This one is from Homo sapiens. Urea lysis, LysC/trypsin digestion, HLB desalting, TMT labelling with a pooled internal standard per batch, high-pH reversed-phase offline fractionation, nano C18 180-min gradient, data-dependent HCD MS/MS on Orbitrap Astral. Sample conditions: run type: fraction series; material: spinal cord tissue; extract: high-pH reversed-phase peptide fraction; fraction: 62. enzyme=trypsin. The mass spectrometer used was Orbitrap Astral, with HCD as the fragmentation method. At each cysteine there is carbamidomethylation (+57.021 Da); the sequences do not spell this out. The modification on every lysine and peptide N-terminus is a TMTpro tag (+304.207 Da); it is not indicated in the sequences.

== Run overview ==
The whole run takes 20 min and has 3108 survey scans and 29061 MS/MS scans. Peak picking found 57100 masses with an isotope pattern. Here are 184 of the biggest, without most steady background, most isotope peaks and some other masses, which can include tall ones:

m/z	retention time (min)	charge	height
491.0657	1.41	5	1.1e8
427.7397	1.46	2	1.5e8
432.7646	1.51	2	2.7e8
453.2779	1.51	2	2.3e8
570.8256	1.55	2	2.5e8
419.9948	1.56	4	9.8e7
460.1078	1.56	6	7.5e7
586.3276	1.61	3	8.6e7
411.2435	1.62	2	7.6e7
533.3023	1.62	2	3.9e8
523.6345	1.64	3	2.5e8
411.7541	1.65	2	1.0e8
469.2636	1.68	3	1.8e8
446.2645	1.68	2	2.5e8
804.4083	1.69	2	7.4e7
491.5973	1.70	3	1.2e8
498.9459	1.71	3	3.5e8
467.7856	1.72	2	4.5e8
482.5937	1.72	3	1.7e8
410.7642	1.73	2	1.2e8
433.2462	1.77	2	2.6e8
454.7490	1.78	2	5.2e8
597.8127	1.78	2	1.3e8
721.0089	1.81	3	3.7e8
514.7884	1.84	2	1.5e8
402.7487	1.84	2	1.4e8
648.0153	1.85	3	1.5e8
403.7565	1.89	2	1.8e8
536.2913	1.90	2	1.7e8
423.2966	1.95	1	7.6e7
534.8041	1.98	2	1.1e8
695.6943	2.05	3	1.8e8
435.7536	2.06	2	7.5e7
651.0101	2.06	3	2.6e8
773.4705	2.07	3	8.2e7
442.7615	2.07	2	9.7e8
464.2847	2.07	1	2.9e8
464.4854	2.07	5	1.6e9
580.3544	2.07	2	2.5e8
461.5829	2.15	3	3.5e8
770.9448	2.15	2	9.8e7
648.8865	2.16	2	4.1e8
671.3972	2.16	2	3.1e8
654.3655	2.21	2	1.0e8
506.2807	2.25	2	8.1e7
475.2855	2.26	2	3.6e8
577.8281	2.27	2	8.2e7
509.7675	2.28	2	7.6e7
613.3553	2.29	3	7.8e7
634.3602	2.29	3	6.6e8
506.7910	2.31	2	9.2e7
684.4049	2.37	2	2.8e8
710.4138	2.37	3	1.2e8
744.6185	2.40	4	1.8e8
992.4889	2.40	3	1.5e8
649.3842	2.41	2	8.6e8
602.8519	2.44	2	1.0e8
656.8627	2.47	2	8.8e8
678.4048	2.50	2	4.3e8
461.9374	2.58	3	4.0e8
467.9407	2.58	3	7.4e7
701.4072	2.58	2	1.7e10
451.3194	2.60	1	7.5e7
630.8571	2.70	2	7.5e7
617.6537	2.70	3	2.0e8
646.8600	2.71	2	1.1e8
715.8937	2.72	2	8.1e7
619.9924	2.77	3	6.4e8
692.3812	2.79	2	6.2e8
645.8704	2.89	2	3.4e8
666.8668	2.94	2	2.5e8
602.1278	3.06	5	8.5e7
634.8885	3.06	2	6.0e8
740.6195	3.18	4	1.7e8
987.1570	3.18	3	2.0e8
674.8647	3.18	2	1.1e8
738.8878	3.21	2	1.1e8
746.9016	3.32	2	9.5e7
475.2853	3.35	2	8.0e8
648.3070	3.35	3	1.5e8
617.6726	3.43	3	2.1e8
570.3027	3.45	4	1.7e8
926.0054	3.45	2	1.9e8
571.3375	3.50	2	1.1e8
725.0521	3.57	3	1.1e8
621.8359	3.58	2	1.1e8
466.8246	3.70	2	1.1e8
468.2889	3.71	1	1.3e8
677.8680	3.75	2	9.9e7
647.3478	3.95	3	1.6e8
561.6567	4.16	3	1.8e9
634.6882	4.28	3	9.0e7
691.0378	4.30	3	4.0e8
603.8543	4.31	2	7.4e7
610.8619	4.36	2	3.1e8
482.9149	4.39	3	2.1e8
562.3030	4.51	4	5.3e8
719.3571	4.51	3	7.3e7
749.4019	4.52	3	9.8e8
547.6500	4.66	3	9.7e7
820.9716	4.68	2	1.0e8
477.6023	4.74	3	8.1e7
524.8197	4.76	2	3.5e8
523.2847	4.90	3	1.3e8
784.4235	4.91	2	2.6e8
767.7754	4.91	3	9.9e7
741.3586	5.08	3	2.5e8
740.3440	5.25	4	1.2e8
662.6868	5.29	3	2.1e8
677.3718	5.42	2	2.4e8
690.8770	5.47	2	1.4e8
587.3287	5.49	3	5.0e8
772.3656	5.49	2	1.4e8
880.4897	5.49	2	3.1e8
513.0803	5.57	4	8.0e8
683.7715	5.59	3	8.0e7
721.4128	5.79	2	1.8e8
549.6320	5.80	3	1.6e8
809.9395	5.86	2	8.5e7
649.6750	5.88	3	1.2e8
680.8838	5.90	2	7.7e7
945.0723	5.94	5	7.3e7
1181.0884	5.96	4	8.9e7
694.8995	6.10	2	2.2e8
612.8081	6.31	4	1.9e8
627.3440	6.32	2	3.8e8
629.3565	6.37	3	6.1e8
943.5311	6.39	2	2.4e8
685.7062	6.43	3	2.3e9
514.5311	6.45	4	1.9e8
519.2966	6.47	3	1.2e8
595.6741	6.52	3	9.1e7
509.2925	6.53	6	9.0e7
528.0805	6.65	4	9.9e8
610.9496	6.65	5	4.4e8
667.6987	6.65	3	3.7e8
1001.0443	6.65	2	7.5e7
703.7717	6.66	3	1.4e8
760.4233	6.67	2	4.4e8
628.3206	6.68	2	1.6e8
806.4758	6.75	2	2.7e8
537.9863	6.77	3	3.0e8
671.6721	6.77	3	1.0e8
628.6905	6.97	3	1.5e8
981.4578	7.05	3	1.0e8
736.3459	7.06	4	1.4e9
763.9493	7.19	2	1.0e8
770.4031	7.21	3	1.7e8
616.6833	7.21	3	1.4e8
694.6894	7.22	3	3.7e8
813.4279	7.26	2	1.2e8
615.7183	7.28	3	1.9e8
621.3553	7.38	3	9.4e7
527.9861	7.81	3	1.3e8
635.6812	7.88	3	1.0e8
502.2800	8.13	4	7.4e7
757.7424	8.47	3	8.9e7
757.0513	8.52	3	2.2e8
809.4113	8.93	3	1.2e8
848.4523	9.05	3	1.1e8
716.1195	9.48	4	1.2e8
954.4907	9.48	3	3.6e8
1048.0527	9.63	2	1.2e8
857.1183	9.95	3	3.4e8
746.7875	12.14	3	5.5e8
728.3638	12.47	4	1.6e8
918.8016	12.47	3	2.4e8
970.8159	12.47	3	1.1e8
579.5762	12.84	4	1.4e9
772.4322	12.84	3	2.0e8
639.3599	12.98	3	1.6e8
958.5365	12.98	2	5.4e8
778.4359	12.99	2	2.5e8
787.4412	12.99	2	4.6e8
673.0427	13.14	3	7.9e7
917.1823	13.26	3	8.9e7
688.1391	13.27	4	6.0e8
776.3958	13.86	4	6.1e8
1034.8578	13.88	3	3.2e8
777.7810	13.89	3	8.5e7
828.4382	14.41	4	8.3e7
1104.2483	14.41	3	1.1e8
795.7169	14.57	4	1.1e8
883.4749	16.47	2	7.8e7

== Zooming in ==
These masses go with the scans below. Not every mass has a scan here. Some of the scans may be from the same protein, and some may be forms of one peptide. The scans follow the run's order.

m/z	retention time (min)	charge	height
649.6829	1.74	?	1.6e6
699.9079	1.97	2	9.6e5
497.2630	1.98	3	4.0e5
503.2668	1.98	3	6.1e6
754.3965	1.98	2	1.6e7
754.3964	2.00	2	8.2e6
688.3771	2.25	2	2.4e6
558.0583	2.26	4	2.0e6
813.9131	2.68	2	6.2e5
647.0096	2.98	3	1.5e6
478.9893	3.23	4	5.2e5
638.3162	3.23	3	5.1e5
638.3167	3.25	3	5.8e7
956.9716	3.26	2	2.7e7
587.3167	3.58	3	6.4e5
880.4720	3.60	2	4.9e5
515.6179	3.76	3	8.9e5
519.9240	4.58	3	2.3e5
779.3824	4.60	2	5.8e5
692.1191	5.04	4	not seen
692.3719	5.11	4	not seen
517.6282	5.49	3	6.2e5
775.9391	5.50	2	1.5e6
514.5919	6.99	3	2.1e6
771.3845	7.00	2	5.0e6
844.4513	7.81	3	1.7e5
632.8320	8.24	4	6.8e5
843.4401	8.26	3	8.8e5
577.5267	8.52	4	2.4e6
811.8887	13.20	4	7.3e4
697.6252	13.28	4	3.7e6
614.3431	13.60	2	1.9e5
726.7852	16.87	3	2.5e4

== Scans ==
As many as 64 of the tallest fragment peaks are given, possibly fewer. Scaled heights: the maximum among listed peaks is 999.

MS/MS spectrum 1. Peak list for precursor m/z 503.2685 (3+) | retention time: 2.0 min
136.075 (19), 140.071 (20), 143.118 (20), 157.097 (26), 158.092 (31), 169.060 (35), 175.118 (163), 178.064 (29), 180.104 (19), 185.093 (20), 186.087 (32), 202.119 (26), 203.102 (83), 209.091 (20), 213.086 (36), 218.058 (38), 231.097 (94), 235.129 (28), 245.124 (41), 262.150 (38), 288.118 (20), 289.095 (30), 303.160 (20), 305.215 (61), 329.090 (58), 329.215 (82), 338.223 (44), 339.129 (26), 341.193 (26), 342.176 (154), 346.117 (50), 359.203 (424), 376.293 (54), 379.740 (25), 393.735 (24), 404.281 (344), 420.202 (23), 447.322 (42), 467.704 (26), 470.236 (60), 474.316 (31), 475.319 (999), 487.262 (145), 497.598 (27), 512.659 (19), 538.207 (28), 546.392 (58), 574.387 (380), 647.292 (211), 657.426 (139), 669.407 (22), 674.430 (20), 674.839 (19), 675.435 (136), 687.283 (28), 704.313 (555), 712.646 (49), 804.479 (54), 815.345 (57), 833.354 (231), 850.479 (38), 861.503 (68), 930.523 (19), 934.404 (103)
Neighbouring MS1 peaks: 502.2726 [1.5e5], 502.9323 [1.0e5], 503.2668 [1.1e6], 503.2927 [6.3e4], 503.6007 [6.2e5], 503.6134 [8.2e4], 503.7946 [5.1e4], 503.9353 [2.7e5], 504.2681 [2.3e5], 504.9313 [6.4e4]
Shortlist:
1) VAVTEGCQPSR: 0.99
Peak identities: [(175.12, "y1"), (262.15, "y2"), (359.20, "y3"), (180.10, "y3++"), (487.26, "y4"), (647.29, "y5"), (704.31, "y6"), (833.35, "y7"), (934.40, "y8"), (467.70, "y8++"), (404.28, "b1"), (475.32, "b2"), (574.39, "b3"), (675.44, "b4"), (804.48, "b5"), (861.50, "b6"), (158.09, "y1-NH3"), (245.12, "y2-NH3"), (341.19, "y3-H2O"), (342.18, "y3-NH3"), (470.24, "y4-NH3"), (235.13, "y4-H2O++"), (687.28, "y6-NH3"), (815.35, "y7-H2O"), (657.43, "b4-H2O"), (447.32, "a2"), (546.39, "a3"), (157.10, "PS-CO internal"), (185.09, "PS internal"), (203.10, "TE-CO internal"), (213.09, "TE-H2O internal"), (218.06, "GC internal"), (231.10, "TE internal"), (288.12, "TEG internal"), (289.10, "CQ internal"), (346.12, "GCQ internal"), (305.22, "cleaved tag")]

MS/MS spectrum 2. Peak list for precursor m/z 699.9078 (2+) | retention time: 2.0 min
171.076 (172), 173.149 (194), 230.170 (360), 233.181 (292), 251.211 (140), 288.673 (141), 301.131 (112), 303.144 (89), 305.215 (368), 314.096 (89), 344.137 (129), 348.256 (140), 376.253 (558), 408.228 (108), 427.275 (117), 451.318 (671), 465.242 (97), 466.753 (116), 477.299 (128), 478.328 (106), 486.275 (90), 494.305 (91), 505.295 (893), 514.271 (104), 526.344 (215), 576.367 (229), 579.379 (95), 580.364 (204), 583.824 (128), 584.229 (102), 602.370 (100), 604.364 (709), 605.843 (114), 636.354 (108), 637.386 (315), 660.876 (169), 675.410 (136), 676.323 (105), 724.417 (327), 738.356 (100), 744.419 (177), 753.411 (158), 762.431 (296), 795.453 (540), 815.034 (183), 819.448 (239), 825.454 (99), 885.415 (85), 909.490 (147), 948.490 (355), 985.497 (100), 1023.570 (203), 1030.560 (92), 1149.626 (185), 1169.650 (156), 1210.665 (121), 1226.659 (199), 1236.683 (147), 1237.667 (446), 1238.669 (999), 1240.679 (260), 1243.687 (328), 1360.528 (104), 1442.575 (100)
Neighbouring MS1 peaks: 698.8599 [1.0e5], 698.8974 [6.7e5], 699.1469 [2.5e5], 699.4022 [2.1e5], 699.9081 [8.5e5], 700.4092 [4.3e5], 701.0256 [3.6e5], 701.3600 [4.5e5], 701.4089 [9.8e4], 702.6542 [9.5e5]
Shortlist:
1) AEVASGEK: 0.99
Peak identities: [(451.32, "y1"), (580.36, "y2"), (637.39, "y3"), (724.42, "y4"), (795.45, "y5"), (1023.57, "y7"), (376.25, "b1"), (505.30, "b2"), (604.36, "b3"), (675.41, "b4"), (762.43, "b5"), (819.45, "b6"), (948.49, "b7"), (744.42, "b5-H2O"), (348.26, "a1"), (477.30, "a2"), (576.37, "a3"), (305.22, "cleaved tag")]

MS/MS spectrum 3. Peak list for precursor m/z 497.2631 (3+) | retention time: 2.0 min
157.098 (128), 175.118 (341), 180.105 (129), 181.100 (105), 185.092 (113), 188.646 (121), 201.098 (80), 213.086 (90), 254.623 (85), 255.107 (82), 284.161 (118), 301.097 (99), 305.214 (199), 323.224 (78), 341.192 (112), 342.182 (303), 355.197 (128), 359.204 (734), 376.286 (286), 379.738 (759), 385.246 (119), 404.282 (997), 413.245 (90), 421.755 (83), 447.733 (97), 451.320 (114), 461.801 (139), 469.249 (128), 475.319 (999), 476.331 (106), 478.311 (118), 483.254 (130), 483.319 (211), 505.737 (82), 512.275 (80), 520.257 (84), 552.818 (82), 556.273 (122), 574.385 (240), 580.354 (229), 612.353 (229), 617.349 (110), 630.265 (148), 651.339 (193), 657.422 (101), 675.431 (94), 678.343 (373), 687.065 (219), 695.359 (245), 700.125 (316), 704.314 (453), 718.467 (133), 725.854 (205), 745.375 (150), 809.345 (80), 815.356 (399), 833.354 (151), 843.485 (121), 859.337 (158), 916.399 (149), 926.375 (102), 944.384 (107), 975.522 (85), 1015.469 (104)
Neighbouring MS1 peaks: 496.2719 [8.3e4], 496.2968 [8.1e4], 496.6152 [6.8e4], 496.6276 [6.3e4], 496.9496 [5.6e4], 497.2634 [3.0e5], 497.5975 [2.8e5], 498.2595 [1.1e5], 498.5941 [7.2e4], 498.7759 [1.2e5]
Compared with scan 1, the neutral mass is about 18.02 Da lighter. Shared peaks include that scan's b1, b2, b3, y1, y3, y3++, y6 and y7. Shifted by that mass: scan 1's b4 to 657.42, b6 to 843.49, y8 to 916.40.
Shortlist:
1) VAVT[-18.0106]EGCQPSR: 0.60
2) VAVTE[-18.0106]GCQPSR: 0.30
Too few site-determining ions to place the modification firmly.
Peak identities (top candidate): [(175.12, "y1"), (359.20, "y3"), (180.11, "y3++"), (704.31, "y6"), (833.35, "y7"), (916.40, "y8"), (1015.47, "y9"), (404.28, "b1"), (475.32, "b2"), (574.39, "b3"), (657.42, "b4"), (843.49, "b6"), (341.19, "y3-H2O"), (342.18, "y3-NH3"), (469.25, "y4-H2O"), (630.27, "y5-NH3"), (815.36, "y7-H2O"), (376.29, "a1"), (157.10, "PS-CO internal"), (185.09, "PS internal"), (213.09, "T[-18.0106]E internal"), (305.21, "cleaved tag")]

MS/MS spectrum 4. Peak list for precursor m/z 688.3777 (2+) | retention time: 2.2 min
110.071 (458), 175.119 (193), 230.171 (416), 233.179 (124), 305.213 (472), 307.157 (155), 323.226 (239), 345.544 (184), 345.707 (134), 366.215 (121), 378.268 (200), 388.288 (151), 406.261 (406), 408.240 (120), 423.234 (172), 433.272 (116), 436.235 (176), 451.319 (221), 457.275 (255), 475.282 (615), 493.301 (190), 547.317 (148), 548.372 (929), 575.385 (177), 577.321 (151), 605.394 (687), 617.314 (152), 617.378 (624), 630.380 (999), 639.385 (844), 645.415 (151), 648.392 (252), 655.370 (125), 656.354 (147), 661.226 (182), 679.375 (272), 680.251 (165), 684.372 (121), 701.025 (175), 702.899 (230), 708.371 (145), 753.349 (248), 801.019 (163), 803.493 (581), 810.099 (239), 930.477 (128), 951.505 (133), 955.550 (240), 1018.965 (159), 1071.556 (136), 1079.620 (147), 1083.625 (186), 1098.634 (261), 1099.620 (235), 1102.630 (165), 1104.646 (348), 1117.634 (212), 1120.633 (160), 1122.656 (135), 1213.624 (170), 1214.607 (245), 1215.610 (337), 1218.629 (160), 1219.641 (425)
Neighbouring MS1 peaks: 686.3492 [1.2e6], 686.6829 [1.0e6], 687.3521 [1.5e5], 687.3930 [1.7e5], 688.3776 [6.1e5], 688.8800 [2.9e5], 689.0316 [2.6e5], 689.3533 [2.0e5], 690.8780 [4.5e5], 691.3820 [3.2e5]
Shortlist:
1) TS[+79.9663]PTGPK: 0.75
Peak identities: [(451.32, "y1"), (548.37, "y2"), (605.39, "y3"), (803.49, "y5"), (406.26, "b1"), (475.28, "b2-H3PO4"), (753.35, "b4-H2O"), (378.27, "a1"), (639.39, "parent-H3PO4++"), (679.38, "parent-H2O++"), (305.21, "cleaved tag")]

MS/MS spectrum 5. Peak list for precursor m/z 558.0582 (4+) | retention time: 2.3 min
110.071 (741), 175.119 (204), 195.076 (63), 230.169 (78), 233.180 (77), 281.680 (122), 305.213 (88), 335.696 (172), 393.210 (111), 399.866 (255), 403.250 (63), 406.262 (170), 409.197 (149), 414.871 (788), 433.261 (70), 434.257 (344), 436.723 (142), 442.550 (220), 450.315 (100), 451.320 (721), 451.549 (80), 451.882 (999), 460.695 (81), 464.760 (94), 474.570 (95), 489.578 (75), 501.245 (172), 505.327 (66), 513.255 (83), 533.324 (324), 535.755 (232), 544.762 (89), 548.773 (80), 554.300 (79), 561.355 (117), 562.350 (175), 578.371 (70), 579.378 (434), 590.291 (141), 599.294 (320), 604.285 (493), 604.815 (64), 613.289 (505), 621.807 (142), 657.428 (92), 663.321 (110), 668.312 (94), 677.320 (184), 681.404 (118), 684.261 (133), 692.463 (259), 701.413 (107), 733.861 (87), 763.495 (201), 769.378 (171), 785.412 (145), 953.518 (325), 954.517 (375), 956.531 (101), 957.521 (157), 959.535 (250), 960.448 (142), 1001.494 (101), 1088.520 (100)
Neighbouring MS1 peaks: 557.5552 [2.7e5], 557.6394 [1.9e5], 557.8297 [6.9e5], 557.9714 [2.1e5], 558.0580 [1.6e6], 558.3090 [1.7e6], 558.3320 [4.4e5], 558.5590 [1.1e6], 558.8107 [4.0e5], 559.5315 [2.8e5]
Shortlist:
1) EVHDSESHQLALQK: 0.99
Peak identities: [(451.32, "y1"), (579.38, "y2"), (692.46, "y3"), (763.50, "y4"), (434.26, "b1"), (533.32, "b2"), (335.70, "b3++"), (785.41, "b4"), (393.21, "b4++"), (436.72, "b5++"), (1001.49, "b6"), (501.25, "b6++"), (1088.52, "b7"), (544.76, "b7++"), (613.29, "b8++"), (409.20, "b8+++"), (677.32, "b9++"), (451.88, "b9+++"), (733.86, "b10++"), (489.58, "b10+++"), (769.38, "b11++"), (513.26, "b11+++"), (562.35, "y2-NH3"), (281.68, "y2-NH3++"), (535.76, "b7-H2O++"), (604.29, "b8-H2O++"), (668.31, "b9-H2O++"), (406.26, "a1"), (505.33, "a2"), (110.07, "immonium H"), (305.21, "cleaved tag")]

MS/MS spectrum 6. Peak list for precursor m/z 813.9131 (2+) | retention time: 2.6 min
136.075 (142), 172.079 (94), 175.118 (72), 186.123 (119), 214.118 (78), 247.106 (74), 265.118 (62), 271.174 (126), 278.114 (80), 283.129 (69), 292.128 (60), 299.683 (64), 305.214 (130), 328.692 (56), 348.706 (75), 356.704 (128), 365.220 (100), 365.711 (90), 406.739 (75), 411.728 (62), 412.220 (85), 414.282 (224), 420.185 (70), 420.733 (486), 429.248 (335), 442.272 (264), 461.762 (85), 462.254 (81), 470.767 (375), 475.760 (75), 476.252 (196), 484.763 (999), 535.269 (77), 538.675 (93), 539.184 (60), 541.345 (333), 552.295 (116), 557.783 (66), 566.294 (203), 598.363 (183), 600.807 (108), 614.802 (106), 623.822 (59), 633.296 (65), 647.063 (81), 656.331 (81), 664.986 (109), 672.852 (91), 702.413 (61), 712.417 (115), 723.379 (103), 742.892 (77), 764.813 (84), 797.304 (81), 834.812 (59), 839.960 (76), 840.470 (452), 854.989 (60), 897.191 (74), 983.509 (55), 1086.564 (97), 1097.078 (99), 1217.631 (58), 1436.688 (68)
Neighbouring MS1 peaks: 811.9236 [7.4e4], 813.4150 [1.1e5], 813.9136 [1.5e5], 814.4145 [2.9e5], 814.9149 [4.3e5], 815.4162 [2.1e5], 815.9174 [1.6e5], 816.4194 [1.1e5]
Shortlist:
1) HVGNQQYNVTY: 0.99
Peak identities: [(283.13, "y2"), (442.27, "b1"), (541.35, "b2"), (598.36, "b3"), (712.42, "b4"), (840.47, "b5"), (420.73, "b5++"), (484.76, "b6++"), (566.29, "b7++"), (672.85, "b9++"), (723.38, "b10++"), (265.12, "y2-H2O"), (411.73, "b5-H2O++"), (412.22, "b5-NH3++"), (475.76, "b6-H2O++"), (476.25, "b6-NH3++"), (557.78, "b7-NH3++"), (614.80, "b8-NH3++"), (414.28, "a1"), (186.12, "NV-CO internal"), (214.12, "NV internal"), (278.11, "YN internal"), (292.13, "QY internal"), (420.19, "QQY internal"), (136.08, "immonium Y"), (305.21, "cleaved tag")]

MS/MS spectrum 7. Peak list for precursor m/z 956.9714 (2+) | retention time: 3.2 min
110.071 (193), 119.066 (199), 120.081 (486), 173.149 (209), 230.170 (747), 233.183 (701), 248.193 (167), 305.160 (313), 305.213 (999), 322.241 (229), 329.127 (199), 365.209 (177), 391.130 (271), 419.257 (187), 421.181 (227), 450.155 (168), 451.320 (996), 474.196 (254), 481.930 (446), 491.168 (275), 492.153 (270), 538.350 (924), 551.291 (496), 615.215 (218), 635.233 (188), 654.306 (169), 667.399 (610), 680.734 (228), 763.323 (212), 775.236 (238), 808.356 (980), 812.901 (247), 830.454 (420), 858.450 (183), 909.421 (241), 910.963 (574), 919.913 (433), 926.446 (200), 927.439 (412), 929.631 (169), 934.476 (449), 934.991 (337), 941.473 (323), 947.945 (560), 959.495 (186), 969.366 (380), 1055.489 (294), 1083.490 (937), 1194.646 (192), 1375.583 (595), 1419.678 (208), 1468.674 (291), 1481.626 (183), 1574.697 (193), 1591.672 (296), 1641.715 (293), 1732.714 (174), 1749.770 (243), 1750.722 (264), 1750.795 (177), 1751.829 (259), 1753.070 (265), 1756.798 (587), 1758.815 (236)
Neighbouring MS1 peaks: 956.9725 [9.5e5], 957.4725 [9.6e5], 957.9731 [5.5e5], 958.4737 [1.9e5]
Shortlist:
1) NCNDFQYESK: 0.99
Peak identities: [(451.32, "y1"), (538.35, "y2"), (667.40, "y3"), (830.45, "y4"), (419.26, "b1"), (808.36, "b4"), (1083.49, "b6"), (1375.58, "b8"), (941.47, "y5-NH3"), (551.29, "a2"), (1055.49, "a6"), (120.08, "immonium F"), (305.21, "cleaved tag")]

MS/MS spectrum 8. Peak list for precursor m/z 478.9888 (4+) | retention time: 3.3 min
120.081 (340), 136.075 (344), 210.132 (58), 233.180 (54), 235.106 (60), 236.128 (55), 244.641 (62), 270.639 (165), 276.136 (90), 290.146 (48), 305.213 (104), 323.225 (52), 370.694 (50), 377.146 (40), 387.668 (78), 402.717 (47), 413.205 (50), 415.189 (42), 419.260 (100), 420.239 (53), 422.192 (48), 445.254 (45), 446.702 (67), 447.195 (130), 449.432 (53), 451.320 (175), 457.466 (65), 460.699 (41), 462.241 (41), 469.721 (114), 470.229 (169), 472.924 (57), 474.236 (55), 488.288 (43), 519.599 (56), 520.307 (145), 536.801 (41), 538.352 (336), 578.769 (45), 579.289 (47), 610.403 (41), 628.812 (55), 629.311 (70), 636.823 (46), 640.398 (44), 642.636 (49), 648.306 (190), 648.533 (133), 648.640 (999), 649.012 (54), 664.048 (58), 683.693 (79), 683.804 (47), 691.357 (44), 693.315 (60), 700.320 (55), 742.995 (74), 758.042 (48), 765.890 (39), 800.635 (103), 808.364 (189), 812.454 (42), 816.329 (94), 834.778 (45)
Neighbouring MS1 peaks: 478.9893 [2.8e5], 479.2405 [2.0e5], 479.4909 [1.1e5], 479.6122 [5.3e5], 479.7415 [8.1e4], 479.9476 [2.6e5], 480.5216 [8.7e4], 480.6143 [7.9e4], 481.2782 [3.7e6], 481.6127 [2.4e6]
The same neutral mass as scan 7, in a different charge state and at about the same time. Recurring here: that scan's b1, b4, y1 and y2.
Shortlist:
1) NCNDFQYESK: 0.99
Peak identities: [(451.32, "y1"), (538.35, "y2"), (419.26, "b1"), (579.29, "b2"), (808.36, "b4"), (812.45, "y4-H2O"), (377.15, "NDF internal"), (120.08, "immonium F"), (136.08, "immonium Y"), (305.21, "cleaved tag")]

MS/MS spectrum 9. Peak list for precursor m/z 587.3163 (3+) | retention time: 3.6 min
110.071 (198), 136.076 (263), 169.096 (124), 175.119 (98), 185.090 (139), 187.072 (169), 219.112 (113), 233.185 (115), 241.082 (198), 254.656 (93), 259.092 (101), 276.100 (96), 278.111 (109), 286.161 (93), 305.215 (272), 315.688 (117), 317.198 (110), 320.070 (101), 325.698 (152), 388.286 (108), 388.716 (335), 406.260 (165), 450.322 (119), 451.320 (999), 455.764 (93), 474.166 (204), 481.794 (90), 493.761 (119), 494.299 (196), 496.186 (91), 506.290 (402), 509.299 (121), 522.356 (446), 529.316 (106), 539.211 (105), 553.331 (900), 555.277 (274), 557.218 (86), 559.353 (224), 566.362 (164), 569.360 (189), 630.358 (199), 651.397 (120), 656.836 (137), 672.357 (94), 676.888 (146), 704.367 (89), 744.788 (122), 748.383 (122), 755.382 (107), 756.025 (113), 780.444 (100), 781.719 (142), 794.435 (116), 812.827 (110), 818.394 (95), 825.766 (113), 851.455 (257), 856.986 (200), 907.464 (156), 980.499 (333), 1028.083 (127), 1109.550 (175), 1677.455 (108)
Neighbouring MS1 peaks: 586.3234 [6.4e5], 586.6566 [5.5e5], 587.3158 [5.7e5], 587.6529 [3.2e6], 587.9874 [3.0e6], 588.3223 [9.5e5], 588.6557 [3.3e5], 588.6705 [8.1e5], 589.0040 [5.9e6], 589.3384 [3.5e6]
Shortlist:
1) TFPSGGEEEAK: 0.99
Peak identities: [(451.32, "y1"), (522.36, "y2"), (651.40, "y3"), (780.44, "y4"), (406.26, "b1"), (553.33, "b2"), (794.44, "b5"), (851.46, "b6"), (980.50, "b7"), (1109.55, "b8"), (317.20, "y3-H2O++"), (557.22, "PSGGEE internal"), (305.22, "cleaved tag")]

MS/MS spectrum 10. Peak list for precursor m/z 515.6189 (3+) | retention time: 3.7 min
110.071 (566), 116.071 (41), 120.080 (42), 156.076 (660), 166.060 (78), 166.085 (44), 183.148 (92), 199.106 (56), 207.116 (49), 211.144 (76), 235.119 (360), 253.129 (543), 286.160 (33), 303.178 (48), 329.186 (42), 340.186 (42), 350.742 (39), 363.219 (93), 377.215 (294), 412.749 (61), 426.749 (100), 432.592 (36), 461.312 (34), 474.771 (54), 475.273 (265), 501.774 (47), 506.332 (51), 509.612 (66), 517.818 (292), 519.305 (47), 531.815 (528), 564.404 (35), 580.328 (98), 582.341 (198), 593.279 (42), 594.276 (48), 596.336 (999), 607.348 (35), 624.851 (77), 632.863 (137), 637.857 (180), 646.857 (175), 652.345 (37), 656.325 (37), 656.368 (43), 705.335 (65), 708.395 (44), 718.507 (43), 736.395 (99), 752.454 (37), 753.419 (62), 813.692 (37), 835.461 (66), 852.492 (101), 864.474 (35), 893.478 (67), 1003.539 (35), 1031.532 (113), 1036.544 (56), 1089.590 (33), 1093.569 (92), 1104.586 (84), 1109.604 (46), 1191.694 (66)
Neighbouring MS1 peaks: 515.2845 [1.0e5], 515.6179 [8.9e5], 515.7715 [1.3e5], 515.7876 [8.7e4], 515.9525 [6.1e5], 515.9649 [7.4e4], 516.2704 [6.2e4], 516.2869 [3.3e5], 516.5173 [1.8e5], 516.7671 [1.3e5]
Shortlist:
1) RYEVPLETPH: 0.99
Peak identities: [(156.08, "y1"), (253.13, "y2"), (461.31, "b1"), (753.42, "b3"), (377.22, "b3++"), (852.49, "b4"), (426.75, "b4++"), (475.27, "b5++"), (531.82, "b6++"), (596.34, "b7++"), (646.86, "b8++"), (235.12, "y2-H2O"), (607.35, "b2-NH3"), (736.40, "b3-NH3"), (835.46, "b4-NH3"), (637.86, "b8-H2O++"), (509.61, "parent-H2O+++"), (183.15, "PL-CO internal"), (199.11, "TP internal"), (211.14, "PL internal"), (340.19, "PLE internal"), (110.07, "immonium H")]

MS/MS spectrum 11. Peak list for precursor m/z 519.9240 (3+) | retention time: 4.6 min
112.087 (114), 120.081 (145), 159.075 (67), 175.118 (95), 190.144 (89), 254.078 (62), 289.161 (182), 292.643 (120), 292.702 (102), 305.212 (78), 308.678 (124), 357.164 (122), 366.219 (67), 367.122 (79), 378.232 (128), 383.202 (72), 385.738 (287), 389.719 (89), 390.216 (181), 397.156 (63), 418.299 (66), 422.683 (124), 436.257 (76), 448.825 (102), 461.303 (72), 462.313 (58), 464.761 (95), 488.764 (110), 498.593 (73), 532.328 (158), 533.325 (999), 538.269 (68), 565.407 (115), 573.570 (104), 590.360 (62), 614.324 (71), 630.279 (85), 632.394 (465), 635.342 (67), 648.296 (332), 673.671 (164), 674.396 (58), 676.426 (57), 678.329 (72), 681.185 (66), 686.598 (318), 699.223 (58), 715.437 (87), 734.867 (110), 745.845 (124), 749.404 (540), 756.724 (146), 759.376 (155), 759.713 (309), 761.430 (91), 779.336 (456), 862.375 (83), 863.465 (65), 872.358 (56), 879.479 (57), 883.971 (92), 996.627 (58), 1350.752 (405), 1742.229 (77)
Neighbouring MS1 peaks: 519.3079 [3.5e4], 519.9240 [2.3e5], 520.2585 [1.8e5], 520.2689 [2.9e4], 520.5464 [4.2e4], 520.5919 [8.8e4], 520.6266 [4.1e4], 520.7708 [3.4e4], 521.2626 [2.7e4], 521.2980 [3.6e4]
Shortlist:
1) LDVM[+15.9949]METENR: 0.98
Peak identities: [(175.12, "y1"), (289.16, "y2"), (648.30, "y5"), (779.34, "y6"), (418.30, "b1"), (533.33, "b2"), (632.39, "b3"), (630.28, "y5-H2O"), (862.38, "y7-CH4SO"), (498.59, "parent-CH4SO+++"), (112.09, "immonium R-NH3"), (305.21, "cleaved tag")]

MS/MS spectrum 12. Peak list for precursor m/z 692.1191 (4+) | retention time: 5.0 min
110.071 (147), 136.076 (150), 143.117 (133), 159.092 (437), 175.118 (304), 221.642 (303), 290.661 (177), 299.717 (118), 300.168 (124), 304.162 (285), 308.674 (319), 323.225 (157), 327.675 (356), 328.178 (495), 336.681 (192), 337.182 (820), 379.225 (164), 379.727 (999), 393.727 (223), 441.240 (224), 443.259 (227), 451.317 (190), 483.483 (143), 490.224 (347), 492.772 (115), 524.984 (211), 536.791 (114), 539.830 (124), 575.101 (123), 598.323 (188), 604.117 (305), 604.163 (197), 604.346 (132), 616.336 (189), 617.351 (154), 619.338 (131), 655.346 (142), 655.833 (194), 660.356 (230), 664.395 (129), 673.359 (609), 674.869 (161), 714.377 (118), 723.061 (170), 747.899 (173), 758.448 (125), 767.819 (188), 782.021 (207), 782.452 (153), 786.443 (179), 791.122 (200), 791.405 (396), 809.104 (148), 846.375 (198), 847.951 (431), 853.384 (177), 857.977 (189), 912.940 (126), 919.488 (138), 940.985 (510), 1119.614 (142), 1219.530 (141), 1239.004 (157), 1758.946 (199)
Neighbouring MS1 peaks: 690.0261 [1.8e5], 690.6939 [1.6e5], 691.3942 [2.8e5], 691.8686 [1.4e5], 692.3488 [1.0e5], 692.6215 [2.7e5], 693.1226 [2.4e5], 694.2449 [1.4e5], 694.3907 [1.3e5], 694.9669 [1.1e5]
Shortlist:
1) HSSGIVADLSEQSLKDGEER: 0.99
Peak identities: [(175.12, "y1"), (304.16, "y2"), (490.22, "y4"), (619.34, "y8++"), (747.90, "y10++"), (791.41, "y11++"), (847.95, "y12++"), (940.99, "y14++"), (221.64, "b1++"), (616.34, "b3"), (308.67, "b3++"), (673.36, "b4"), (337.18, "b4++"), (786.44, "b5"), (393.73, "b5++"), (443.26, "b6++"), (598.32, "b3-H2O"), (655.35, "b4-H2O"), (328.18, "b4-H2O++"), (758.45, "a5"), (110.07, "immonium H")]

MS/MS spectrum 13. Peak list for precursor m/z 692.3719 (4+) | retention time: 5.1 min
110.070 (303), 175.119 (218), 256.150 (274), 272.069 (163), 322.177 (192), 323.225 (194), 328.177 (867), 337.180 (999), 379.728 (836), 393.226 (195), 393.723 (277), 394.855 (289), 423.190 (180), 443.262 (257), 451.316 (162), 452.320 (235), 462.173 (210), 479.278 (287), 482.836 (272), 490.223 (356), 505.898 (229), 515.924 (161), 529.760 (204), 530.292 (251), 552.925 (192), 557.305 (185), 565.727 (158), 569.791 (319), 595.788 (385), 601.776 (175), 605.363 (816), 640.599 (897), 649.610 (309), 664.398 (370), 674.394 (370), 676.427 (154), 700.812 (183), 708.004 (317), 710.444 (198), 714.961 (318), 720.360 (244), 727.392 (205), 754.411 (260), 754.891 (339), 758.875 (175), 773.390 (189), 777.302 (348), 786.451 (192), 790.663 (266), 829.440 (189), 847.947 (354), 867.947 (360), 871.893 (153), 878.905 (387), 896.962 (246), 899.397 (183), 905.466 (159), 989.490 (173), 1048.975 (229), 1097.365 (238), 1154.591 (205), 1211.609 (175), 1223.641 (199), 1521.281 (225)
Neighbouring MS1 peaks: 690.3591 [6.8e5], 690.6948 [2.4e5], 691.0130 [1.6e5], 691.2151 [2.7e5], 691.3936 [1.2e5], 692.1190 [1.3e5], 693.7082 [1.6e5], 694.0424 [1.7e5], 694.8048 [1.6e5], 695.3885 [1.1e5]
Shortlist:
1) HSSGIVADLSEQSLKDGEER via the M+1 peak: 0.55
Peak identities: [(175.12, "y1"), (490.22, "y4"), (847.95, "y12++"), (905.47, "y13++"), (337.18, "b4++"), (786.45, "b5"), (393.72, "b5++"), (443.26, "b6++"), (896.96, "y13-NH3++"), (256.15, "b2-H2O++"), (328.18, "b4-H2O++"), (110.07, "immonium H")]

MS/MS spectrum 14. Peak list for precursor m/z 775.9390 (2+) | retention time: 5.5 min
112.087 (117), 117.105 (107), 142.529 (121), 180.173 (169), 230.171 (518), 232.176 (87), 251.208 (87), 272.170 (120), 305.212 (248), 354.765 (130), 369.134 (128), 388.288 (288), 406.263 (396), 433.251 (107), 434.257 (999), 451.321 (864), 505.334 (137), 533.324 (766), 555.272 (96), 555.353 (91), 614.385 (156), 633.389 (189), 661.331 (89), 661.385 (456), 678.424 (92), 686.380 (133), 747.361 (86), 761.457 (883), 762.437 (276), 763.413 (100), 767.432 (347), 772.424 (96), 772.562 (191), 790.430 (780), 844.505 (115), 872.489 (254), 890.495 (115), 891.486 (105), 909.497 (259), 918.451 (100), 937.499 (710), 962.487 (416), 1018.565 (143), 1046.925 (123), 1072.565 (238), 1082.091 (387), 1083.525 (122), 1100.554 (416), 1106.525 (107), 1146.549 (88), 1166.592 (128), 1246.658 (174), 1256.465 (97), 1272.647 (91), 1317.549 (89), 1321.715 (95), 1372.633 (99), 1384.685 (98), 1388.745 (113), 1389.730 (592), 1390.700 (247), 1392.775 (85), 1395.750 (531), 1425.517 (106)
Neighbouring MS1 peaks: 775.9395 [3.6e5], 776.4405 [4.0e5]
Shortlist:
1) EVQEFYK: 0.99
Peak identities: [(451.32, "y1"), (614.39, "y2"), (761.46, "y3"), (890.50, "y4"), (1018.57, "y5"), (434.26, "b1"), (533.32, "b2"), (661.39, "b3"), (790.43, "b4"), (937.50, "b5"), (1100.55, "b6"), (872.49, "y4-H2O"), (772.42, "b4-H2O"), (1083.53, "b6-NH3"), (406.26, "a1"), (505.33, "a2"), (633.39, "a3"), (762.44, "a4"), (909.50, "a5"), (1072.57, "a6"), (767.43, "parent-NH3++"), (305.21, "cleaved tag")]

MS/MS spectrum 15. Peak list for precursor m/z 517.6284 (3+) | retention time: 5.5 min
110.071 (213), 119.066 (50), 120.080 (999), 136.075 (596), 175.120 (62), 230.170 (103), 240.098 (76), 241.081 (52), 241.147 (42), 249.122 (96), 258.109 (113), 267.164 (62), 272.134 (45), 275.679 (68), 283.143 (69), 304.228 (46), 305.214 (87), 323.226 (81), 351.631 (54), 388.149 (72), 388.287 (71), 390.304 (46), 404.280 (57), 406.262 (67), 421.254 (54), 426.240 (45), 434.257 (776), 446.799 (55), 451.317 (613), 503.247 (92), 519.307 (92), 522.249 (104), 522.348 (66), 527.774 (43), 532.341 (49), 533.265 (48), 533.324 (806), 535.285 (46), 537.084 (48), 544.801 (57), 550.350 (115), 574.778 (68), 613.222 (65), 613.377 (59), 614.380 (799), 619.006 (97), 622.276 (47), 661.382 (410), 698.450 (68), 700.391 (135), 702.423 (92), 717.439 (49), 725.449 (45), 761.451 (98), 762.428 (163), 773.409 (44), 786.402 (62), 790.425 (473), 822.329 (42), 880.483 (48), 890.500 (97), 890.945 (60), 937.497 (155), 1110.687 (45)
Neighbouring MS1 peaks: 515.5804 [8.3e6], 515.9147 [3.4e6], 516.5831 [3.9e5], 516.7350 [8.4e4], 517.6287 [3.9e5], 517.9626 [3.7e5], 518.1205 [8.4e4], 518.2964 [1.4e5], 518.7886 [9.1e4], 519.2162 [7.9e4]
Same neutral mass as scan 14, in a different charge state and at about the same time. Recurring here: that scan's b2, b3, b4, b5, y1, y2, y3 and y4.
Shortlist:
1) EVQEFYK: 0.99
Peak identities: [(451.32, "y1"), (614.38, "y2"), (761.45, "y3"), (890.50, "y4"), (434.26, "b1"), (533.32, "b2"), (661.38, "b3"), (790.43, "b4"), (937.50, "b5"), (406.26, "a1"), (762.43, "a4"), (240.10, "QE-H2O internal"), (258.11, "QE internal"), (120.08, "immonium F"), (136.08, "immonium Y"), (305.21, "cleaved tag")]

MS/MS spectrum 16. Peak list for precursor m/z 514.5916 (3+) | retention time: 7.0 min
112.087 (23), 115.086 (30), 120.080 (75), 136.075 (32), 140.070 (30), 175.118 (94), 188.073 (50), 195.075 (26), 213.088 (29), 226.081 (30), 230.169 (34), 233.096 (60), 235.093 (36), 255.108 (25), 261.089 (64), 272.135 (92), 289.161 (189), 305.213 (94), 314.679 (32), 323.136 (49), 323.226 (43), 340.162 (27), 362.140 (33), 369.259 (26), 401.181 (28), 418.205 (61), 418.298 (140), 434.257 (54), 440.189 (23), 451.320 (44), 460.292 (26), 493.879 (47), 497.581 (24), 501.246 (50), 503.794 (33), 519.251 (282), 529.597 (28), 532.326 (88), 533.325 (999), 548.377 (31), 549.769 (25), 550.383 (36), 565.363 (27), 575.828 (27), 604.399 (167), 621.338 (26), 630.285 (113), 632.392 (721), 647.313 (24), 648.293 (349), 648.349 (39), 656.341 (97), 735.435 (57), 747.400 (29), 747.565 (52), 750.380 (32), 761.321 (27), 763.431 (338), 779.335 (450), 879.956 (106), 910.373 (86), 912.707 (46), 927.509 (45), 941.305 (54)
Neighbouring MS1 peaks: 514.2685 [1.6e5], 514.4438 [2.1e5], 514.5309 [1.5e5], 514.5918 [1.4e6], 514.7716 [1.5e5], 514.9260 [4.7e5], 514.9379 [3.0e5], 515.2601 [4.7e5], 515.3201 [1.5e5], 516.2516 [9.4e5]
Compared with scan 11, this peptide measures about 16.00 Da lighter. Recurring here: that scan's b1, b2, b3, y1, y2, y5 and y6.
Shortlist:
1) LDVMMETENR: 0.99
Peak identities: [(175.12, "y1"), (289.16, "y2"), (418.21, "y3"), (519.25, "y4"), (648.29, "y5"), (779.34, "y6"), (910.37, "y7"), (418.30, "b1"), (533.33, "b2"), (632.39, "b3"), (763.43, "b4"), (272.14, "y2-NH3"), (401.18, "y3-NH3"), (630.29, "y5-H2O"), (761.32, "y6-H2O"), (604.40, "a3"), (735.44, "a4"), (233.10, "ME-CO internal"), (261.09, "ME internal"), (362.14, "MET internal"), (112.09, "immonium R-NH3"), (305.21, "cleaved tag")]

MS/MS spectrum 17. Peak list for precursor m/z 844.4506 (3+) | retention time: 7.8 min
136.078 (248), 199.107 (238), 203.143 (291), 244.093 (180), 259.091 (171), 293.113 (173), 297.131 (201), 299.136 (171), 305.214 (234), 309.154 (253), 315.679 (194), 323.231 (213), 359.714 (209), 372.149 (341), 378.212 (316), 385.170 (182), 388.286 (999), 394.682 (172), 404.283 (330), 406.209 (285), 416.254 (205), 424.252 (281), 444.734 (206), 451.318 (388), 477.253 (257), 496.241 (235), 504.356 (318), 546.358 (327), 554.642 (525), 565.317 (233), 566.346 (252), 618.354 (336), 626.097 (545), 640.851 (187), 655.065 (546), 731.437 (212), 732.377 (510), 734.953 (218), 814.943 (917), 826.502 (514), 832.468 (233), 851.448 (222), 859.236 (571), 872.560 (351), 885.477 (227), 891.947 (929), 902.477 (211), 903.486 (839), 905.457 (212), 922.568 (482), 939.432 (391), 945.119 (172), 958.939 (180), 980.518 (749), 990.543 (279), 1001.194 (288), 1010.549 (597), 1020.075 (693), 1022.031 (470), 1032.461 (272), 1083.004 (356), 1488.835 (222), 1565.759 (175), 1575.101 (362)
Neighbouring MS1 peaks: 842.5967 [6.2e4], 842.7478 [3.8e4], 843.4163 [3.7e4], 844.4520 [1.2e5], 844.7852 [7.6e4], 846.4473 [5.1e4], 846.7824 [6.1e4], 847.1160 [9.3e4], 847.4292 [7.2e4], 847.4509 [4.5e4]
Shortlist:
1) QGQDVAPPPNPGDQIFN[+0.9840]K: 0.60
Peak identities: [(451.32, "y1"), (566.35, "y2"), (826.50, "y4"), (814.94, "y12++"), (618.35, "b3"), (903.49, "b6"), (885.48, "b6-H2O"), (305.21, "cleaved tag")]

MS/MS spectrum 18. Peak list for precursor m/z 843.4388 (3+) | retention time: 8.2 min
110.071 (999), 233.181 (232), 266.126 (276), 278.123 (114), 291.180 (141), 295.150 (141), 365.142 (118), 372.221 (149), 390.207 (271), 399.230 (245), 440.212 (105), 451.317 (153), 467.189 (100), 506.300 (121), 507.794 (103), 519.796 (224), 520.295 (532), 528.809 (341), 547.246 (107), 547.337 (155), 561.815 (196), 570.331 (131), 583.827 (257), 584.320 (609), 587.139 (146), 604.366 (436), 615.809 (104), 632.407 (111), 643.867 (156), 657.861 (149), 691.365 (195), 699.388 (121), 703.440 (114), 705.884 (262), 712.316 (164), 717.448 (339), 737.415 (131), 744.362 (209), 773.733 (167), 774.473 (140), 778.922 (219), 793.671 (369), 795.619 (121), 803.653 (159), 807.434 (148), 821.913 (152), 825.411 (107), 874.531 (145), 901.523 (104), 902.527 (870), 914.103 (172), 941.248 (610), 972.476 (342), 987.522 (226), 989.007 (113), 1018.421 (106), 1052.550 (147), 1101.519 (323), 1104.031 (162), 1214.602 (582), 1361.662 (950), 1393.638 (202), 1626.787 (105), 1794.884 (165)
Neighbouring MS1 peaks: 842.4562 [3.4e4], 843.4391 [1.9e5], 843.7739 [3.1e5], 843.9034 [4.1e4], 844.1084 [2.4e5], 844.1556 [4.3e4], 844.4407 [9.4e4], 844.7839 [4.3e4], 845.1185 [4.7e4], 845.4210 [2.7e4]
Shortlist:
1) EGILGQHQFLEGPEGIENTR: 0.99
Peak identities: [(390.21, "y3"), (972.48, "y9"), (1101.52, "y10"), (1214.60, "y11"), (1361.66, "y12"), (1626.79, "y14"), (604.37, "b3"), (717.45, "b4"), (774.47, "b5"), (902.53, "b6"), (520.30, "b7++"), (584.32, "b8++"), (657.86, "b9++"), (778.92, "b11++"), (807.43, "b12++"), (705.88, "b10-NH3++"), (874.53, "a6"), (266.13, "QH internal"), (110.07, "immonium H")]

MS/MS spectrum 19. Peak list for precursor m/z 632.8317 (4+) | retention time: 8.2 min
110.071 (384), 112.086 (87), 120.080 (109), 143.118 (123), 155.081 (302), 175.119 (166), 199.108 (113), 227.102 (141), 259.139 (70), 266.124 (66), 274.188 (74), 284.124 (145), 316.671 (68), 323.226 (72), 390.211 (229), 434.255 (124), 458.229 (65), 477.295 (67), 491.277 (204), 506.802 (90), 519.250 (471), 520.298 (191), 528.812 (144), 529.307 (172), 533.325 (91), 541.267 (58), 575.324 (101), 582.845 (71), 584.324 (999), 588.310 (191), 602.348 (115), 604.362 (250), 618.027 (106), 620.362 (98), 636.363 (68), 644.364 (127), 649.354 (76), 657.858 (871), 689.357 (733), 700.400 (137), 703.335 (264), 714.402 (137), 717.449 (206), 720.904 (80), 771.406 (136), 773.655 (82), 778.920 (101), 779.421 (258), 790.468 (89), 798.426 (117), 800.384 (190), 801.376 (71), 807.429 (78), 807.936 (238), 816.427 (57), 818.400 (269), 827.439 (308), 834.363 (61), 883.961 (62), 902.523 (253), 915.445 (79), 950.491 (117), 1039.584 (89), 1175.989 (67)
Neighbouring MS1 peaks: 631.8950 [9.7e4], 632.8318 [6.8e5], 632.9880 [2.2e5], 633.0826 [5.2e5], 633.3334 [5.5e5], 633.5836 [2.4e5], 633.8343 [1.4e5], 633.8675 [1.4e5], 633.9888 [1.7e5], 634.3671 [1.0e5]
The same neutral mass as scan 18, at another charge and at about the same time. Shared peaks include that scan's b4, b6, b7++, b8++, b9++, b11++, b12++ and y3.
Shortlist:
1) EGILGQHQFLEGPEGIENTR: 0.99
Peak identities: [(175.12, "y1"), (390.21, "y3"), (519.25, "y4"), (316.67, "y5++"), (689.36, "y6"), (818.40, "y7"), (915.45, "y8"), (458.23, "y8++"), (434.26, "b1"), (491.28, "b2"), (604.36, "b3"), (717.45, "b4"), (902.52, "b6"), (1039.58, "b7"), (520.30, "b7++"), (584.32, "b8++"), (657.86, "b9++"), (714.40, "b10++"), (778.92, "b11++"), (807.43, "b12++"), (259.14, "y2-NH3"), (800.38, "y7-H2O"), (801.38, "y7-NH3"), (575.32, "b8-H2O++"), (798.43, "b12-H2O++"), (155.08, "GP internal"), (199.11, "PE-CO internal"), (227.10, "PE internal"), (266.12, "QH internal"), (284.12, "EGP internal"), (110.07, "immonium H"), (112.09, "immonium R-NH3"), (120.08, "immonium F")]

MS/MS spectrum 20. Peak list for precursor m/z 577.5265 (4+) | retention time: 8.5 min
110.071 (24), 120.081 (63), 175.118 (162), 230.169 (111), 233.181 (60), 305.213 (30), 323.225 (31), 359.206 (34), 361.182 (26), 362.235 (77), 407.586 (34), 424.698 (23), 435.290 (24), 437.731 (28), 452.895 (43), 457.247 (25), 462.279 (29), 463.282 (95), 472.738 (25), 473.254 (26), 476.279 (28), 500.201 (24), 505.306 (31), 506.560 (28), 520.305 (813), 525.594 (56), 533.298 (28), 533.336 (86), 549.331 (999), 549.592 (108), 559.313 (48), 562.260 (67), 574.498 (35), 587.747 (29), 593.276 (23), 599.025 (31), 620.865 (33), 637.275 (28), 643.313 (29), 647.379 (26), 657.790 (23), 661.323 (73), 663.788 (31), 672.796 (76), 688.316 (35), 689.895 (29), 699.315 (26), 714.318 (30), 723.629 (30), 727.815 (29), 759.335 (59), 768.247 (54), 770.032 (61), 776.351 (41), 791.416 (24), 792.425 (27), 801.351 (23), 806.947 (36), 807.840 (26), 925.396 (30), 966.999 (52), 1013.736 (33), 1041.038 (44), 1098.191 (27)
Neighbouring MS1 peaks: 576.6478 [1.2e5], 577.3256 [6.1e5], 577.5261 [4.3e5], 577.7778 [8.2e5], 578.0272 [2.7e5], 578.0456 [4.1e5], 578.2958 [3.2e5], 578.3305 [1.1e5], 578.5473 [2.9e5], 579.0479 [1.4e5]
Shortlist: none found

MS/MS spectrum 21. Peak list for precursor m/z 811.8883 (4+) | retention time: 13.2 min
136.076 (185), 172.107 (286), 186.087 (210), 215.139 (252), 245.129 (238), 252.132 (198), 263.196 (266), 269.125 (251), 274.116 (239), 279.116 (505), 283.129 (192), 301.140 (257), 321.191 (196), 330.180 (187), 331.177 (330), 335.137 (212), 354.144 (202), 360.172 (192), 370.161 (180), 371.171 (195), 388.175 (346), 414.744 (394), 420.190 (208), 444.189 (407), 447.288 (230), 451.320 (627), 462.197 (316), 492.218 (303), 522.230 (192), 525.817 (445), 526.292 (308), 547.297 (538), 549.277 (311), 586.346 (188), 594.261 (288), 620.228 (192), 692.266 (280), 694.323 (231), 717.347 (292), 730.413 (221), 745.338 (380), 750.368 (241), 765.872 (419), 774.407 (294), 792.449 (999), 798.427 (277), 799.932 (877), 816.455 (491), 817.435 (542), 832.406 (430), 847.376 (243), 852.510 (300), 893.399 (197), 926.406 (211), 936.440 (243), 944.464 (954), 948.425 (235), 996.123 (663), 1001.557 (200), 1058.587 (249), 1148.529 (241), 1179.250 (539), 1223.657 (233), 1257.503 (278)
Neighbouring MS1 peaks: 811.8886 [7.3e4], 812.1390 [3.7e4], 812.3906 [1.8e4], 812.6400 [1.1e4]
Shortlist: unassigned

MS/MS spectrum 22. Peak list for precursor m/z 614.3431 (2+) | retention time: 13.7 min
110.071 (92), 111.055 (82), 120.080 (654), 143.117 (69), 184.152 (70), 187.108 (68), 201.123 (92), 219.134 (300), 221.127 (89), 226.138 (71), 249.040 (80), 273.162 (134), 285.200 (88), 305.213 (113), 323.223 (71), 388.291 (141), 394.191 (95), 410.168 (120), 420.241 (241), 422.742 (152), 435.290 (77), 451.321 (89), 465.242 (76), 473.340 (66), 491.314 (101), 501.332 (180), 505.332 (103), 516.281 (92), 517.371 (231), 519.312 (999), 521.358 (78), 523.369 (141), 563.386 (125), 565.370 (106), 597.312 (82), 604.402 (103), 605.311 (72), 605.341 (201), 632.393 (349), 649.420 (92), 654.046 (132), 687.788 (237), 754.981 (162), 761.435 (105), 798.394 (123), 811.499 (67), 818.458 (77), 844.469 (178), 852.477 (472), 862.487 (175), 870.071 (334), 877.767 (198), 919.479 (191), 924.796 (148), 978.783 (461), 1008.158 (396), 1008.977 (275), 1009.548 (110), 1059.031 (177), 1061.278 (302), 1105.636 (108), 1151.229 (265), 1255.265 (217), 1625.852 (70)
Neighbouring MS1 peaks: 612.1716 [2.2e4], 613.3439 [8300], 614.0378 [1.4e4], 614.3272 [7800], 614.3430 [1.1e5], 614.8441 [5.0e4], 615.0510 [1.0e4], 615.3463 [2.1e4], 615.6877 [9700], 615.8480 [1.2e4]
Shortlist:
1) DVLETFTV: 0.98
Peak identities: [(219.13, "y2"), (420.24, "b1"), (519.31, "b2"), (632.39, "b3"), (761.44, "b4"), (862.49, "b5"), (1009.55, "b6"), (201.12, "y2-H2O"), (844.47, "b5-H2O"), (491.31, "a2"), (604.40, "a3"), (605.34, "parent-H2O++"), (120.08, "immonium F"), (305.21, "cleaved tag")]

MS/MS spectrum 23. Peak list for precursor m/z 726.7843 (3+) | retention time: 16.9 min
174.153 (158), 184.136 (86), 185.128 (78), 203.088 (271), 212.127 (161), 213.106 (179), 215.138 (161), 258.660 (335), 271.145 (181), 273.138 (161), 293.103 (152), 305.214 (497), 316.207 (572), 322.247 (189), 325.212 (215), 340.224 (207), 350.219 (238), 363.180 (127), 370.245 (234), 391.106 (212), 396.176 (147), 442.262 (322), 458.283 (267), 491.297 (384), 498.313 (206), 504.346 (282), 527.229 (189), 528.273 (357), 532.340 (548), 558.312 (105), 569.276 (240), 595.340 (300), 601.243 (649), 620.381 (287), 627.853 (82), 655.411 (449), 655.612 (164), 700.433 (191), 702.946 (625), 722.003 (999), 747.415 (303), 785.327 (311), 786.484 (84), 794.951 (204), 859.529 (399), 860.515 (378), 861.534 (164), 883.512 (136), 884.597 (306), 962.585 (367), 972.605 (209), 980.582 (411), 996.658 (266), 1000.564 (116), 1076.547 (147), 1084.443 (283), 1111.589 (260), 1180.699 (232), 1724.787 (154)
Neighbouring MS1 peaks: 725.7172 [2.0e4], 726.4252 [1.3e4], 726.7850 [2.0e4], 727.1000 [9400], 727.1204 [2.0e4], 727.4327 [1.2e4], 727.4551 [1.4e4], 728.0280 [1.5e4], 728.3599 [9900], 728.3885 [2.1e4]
Shortlist:
1) INVLDLIIPPSFTK: 0.90
Peak identities: [(350.22, "y3++"), (883.51, "y5"), (442.26, "y5++"), (980.58, "y6"), (532.34, "b2"), (859.53, "b5"), (972.61, "b6"), (504.35, "a2"), (305.21, "cleaved tag")]

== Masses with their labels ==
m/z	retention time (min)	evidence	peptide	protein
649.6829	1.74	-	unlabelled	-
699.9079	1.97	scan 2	AEVASGEK	YWHAH
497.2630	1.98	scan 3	VAVT[-18.0106]EGCQPSR (site uncertain)	FLNB
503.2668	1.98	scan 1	VAVTEGCQPSR	FLNB
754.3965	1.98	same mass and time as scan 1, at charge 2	VAVTEGCQPSR	FLNB
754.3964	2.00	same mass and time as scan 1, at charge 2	VAVTEGCQPSR	FLNB
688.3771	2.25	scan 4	TS[+79.9663]PTGPK (uncertain)	MAPRE3, if the peptide is right
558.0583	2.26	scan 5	EVHDSESHQLALQK	CDC42BPB
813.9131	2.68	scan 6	HVGNQQYNVTY	FLNB
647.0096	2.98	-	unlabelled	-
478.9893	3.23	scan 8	NCNDFQYESK	YWHAH
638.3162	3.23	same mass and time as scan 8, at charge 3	NCNDFQYESK	YWHAH
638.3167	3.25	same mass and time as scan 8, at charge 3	NCNDFQYESK	YWHAH
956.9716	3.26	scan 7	NCNDFQYESK	YWHAH
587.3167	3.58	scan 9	TFPSGGEEEAK	TNKS1BP1
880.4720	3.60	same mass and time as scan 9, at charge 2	TFPSGGEEEAK	TNKS1BP1
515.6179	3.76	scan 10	RYEVPLETPH	GAA
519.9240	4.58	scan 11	LDVM[+15.9949]METENR	GAA
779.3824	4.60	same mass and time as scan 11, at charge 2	LDVM[+15.9949]METENR	GAA
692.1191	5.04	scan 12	HSSGIVADLSEQSLKDGEER	PPP1R7
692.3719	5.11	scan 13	HSSGIVADLSEQSLKDGEER via the M+1 peak (uncertain)	PPP1R7, if the peptide is right
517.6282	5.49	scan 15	EVQEFYK	CD9
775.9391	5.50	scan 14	EVQEFYK	CD9
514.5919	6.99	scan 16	LDVMMETENR	GAA
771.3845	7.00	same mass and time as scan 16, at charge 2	LDVMMETENR	GAA
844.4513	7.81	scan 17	QGQDVAPPPNPGDQIFN[+0.9840]K (uncertain)	MAPRE3, if the peptide is right
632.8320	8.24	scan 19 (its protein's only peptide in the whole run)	EGILGQHQFLEGPEGIENTR	ITGA2 (rests on one peptide)
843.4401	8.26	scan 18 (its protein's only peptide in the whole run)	EGILGQHQFLEGPEGIENTR	ITGA2 (rests on one peptide)
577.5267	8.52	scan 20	unlabelled	-
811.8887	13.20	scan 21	unlabelled	-
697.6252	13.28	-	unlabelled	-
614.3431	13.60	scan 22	DVLETFTV	CD9
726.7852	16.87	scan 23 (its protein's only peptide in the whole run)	INVLDLIIPPSFTK	TTN (rests on one peptide)

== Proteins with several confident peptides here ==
- Scans 1, 3 and 6: 2 peptides of Filamin-B (FLNB, O75369). These scans cover residues 1320-1330 and 2563-2573 of its 2602 residues.
- Scans 2, 7 and 8: 2 peptides of 14-3-3 protein eta (YWHAH, Q04917). These scans cover residues 111-120 and 135-142 of its 246 residues.
- Scans 10, 11 and 16: 2 peptides of Lysosomal alpha-glucosidase (GAA, P10253). These scans cover residues 169-178 and 190-199 of its 952 residues.
- Scans 14, 15 and 22: 2 peptides of CD9 antigen (CD9, P21926). These scans cover residues 120-126 and 171-178 of its 228 residues.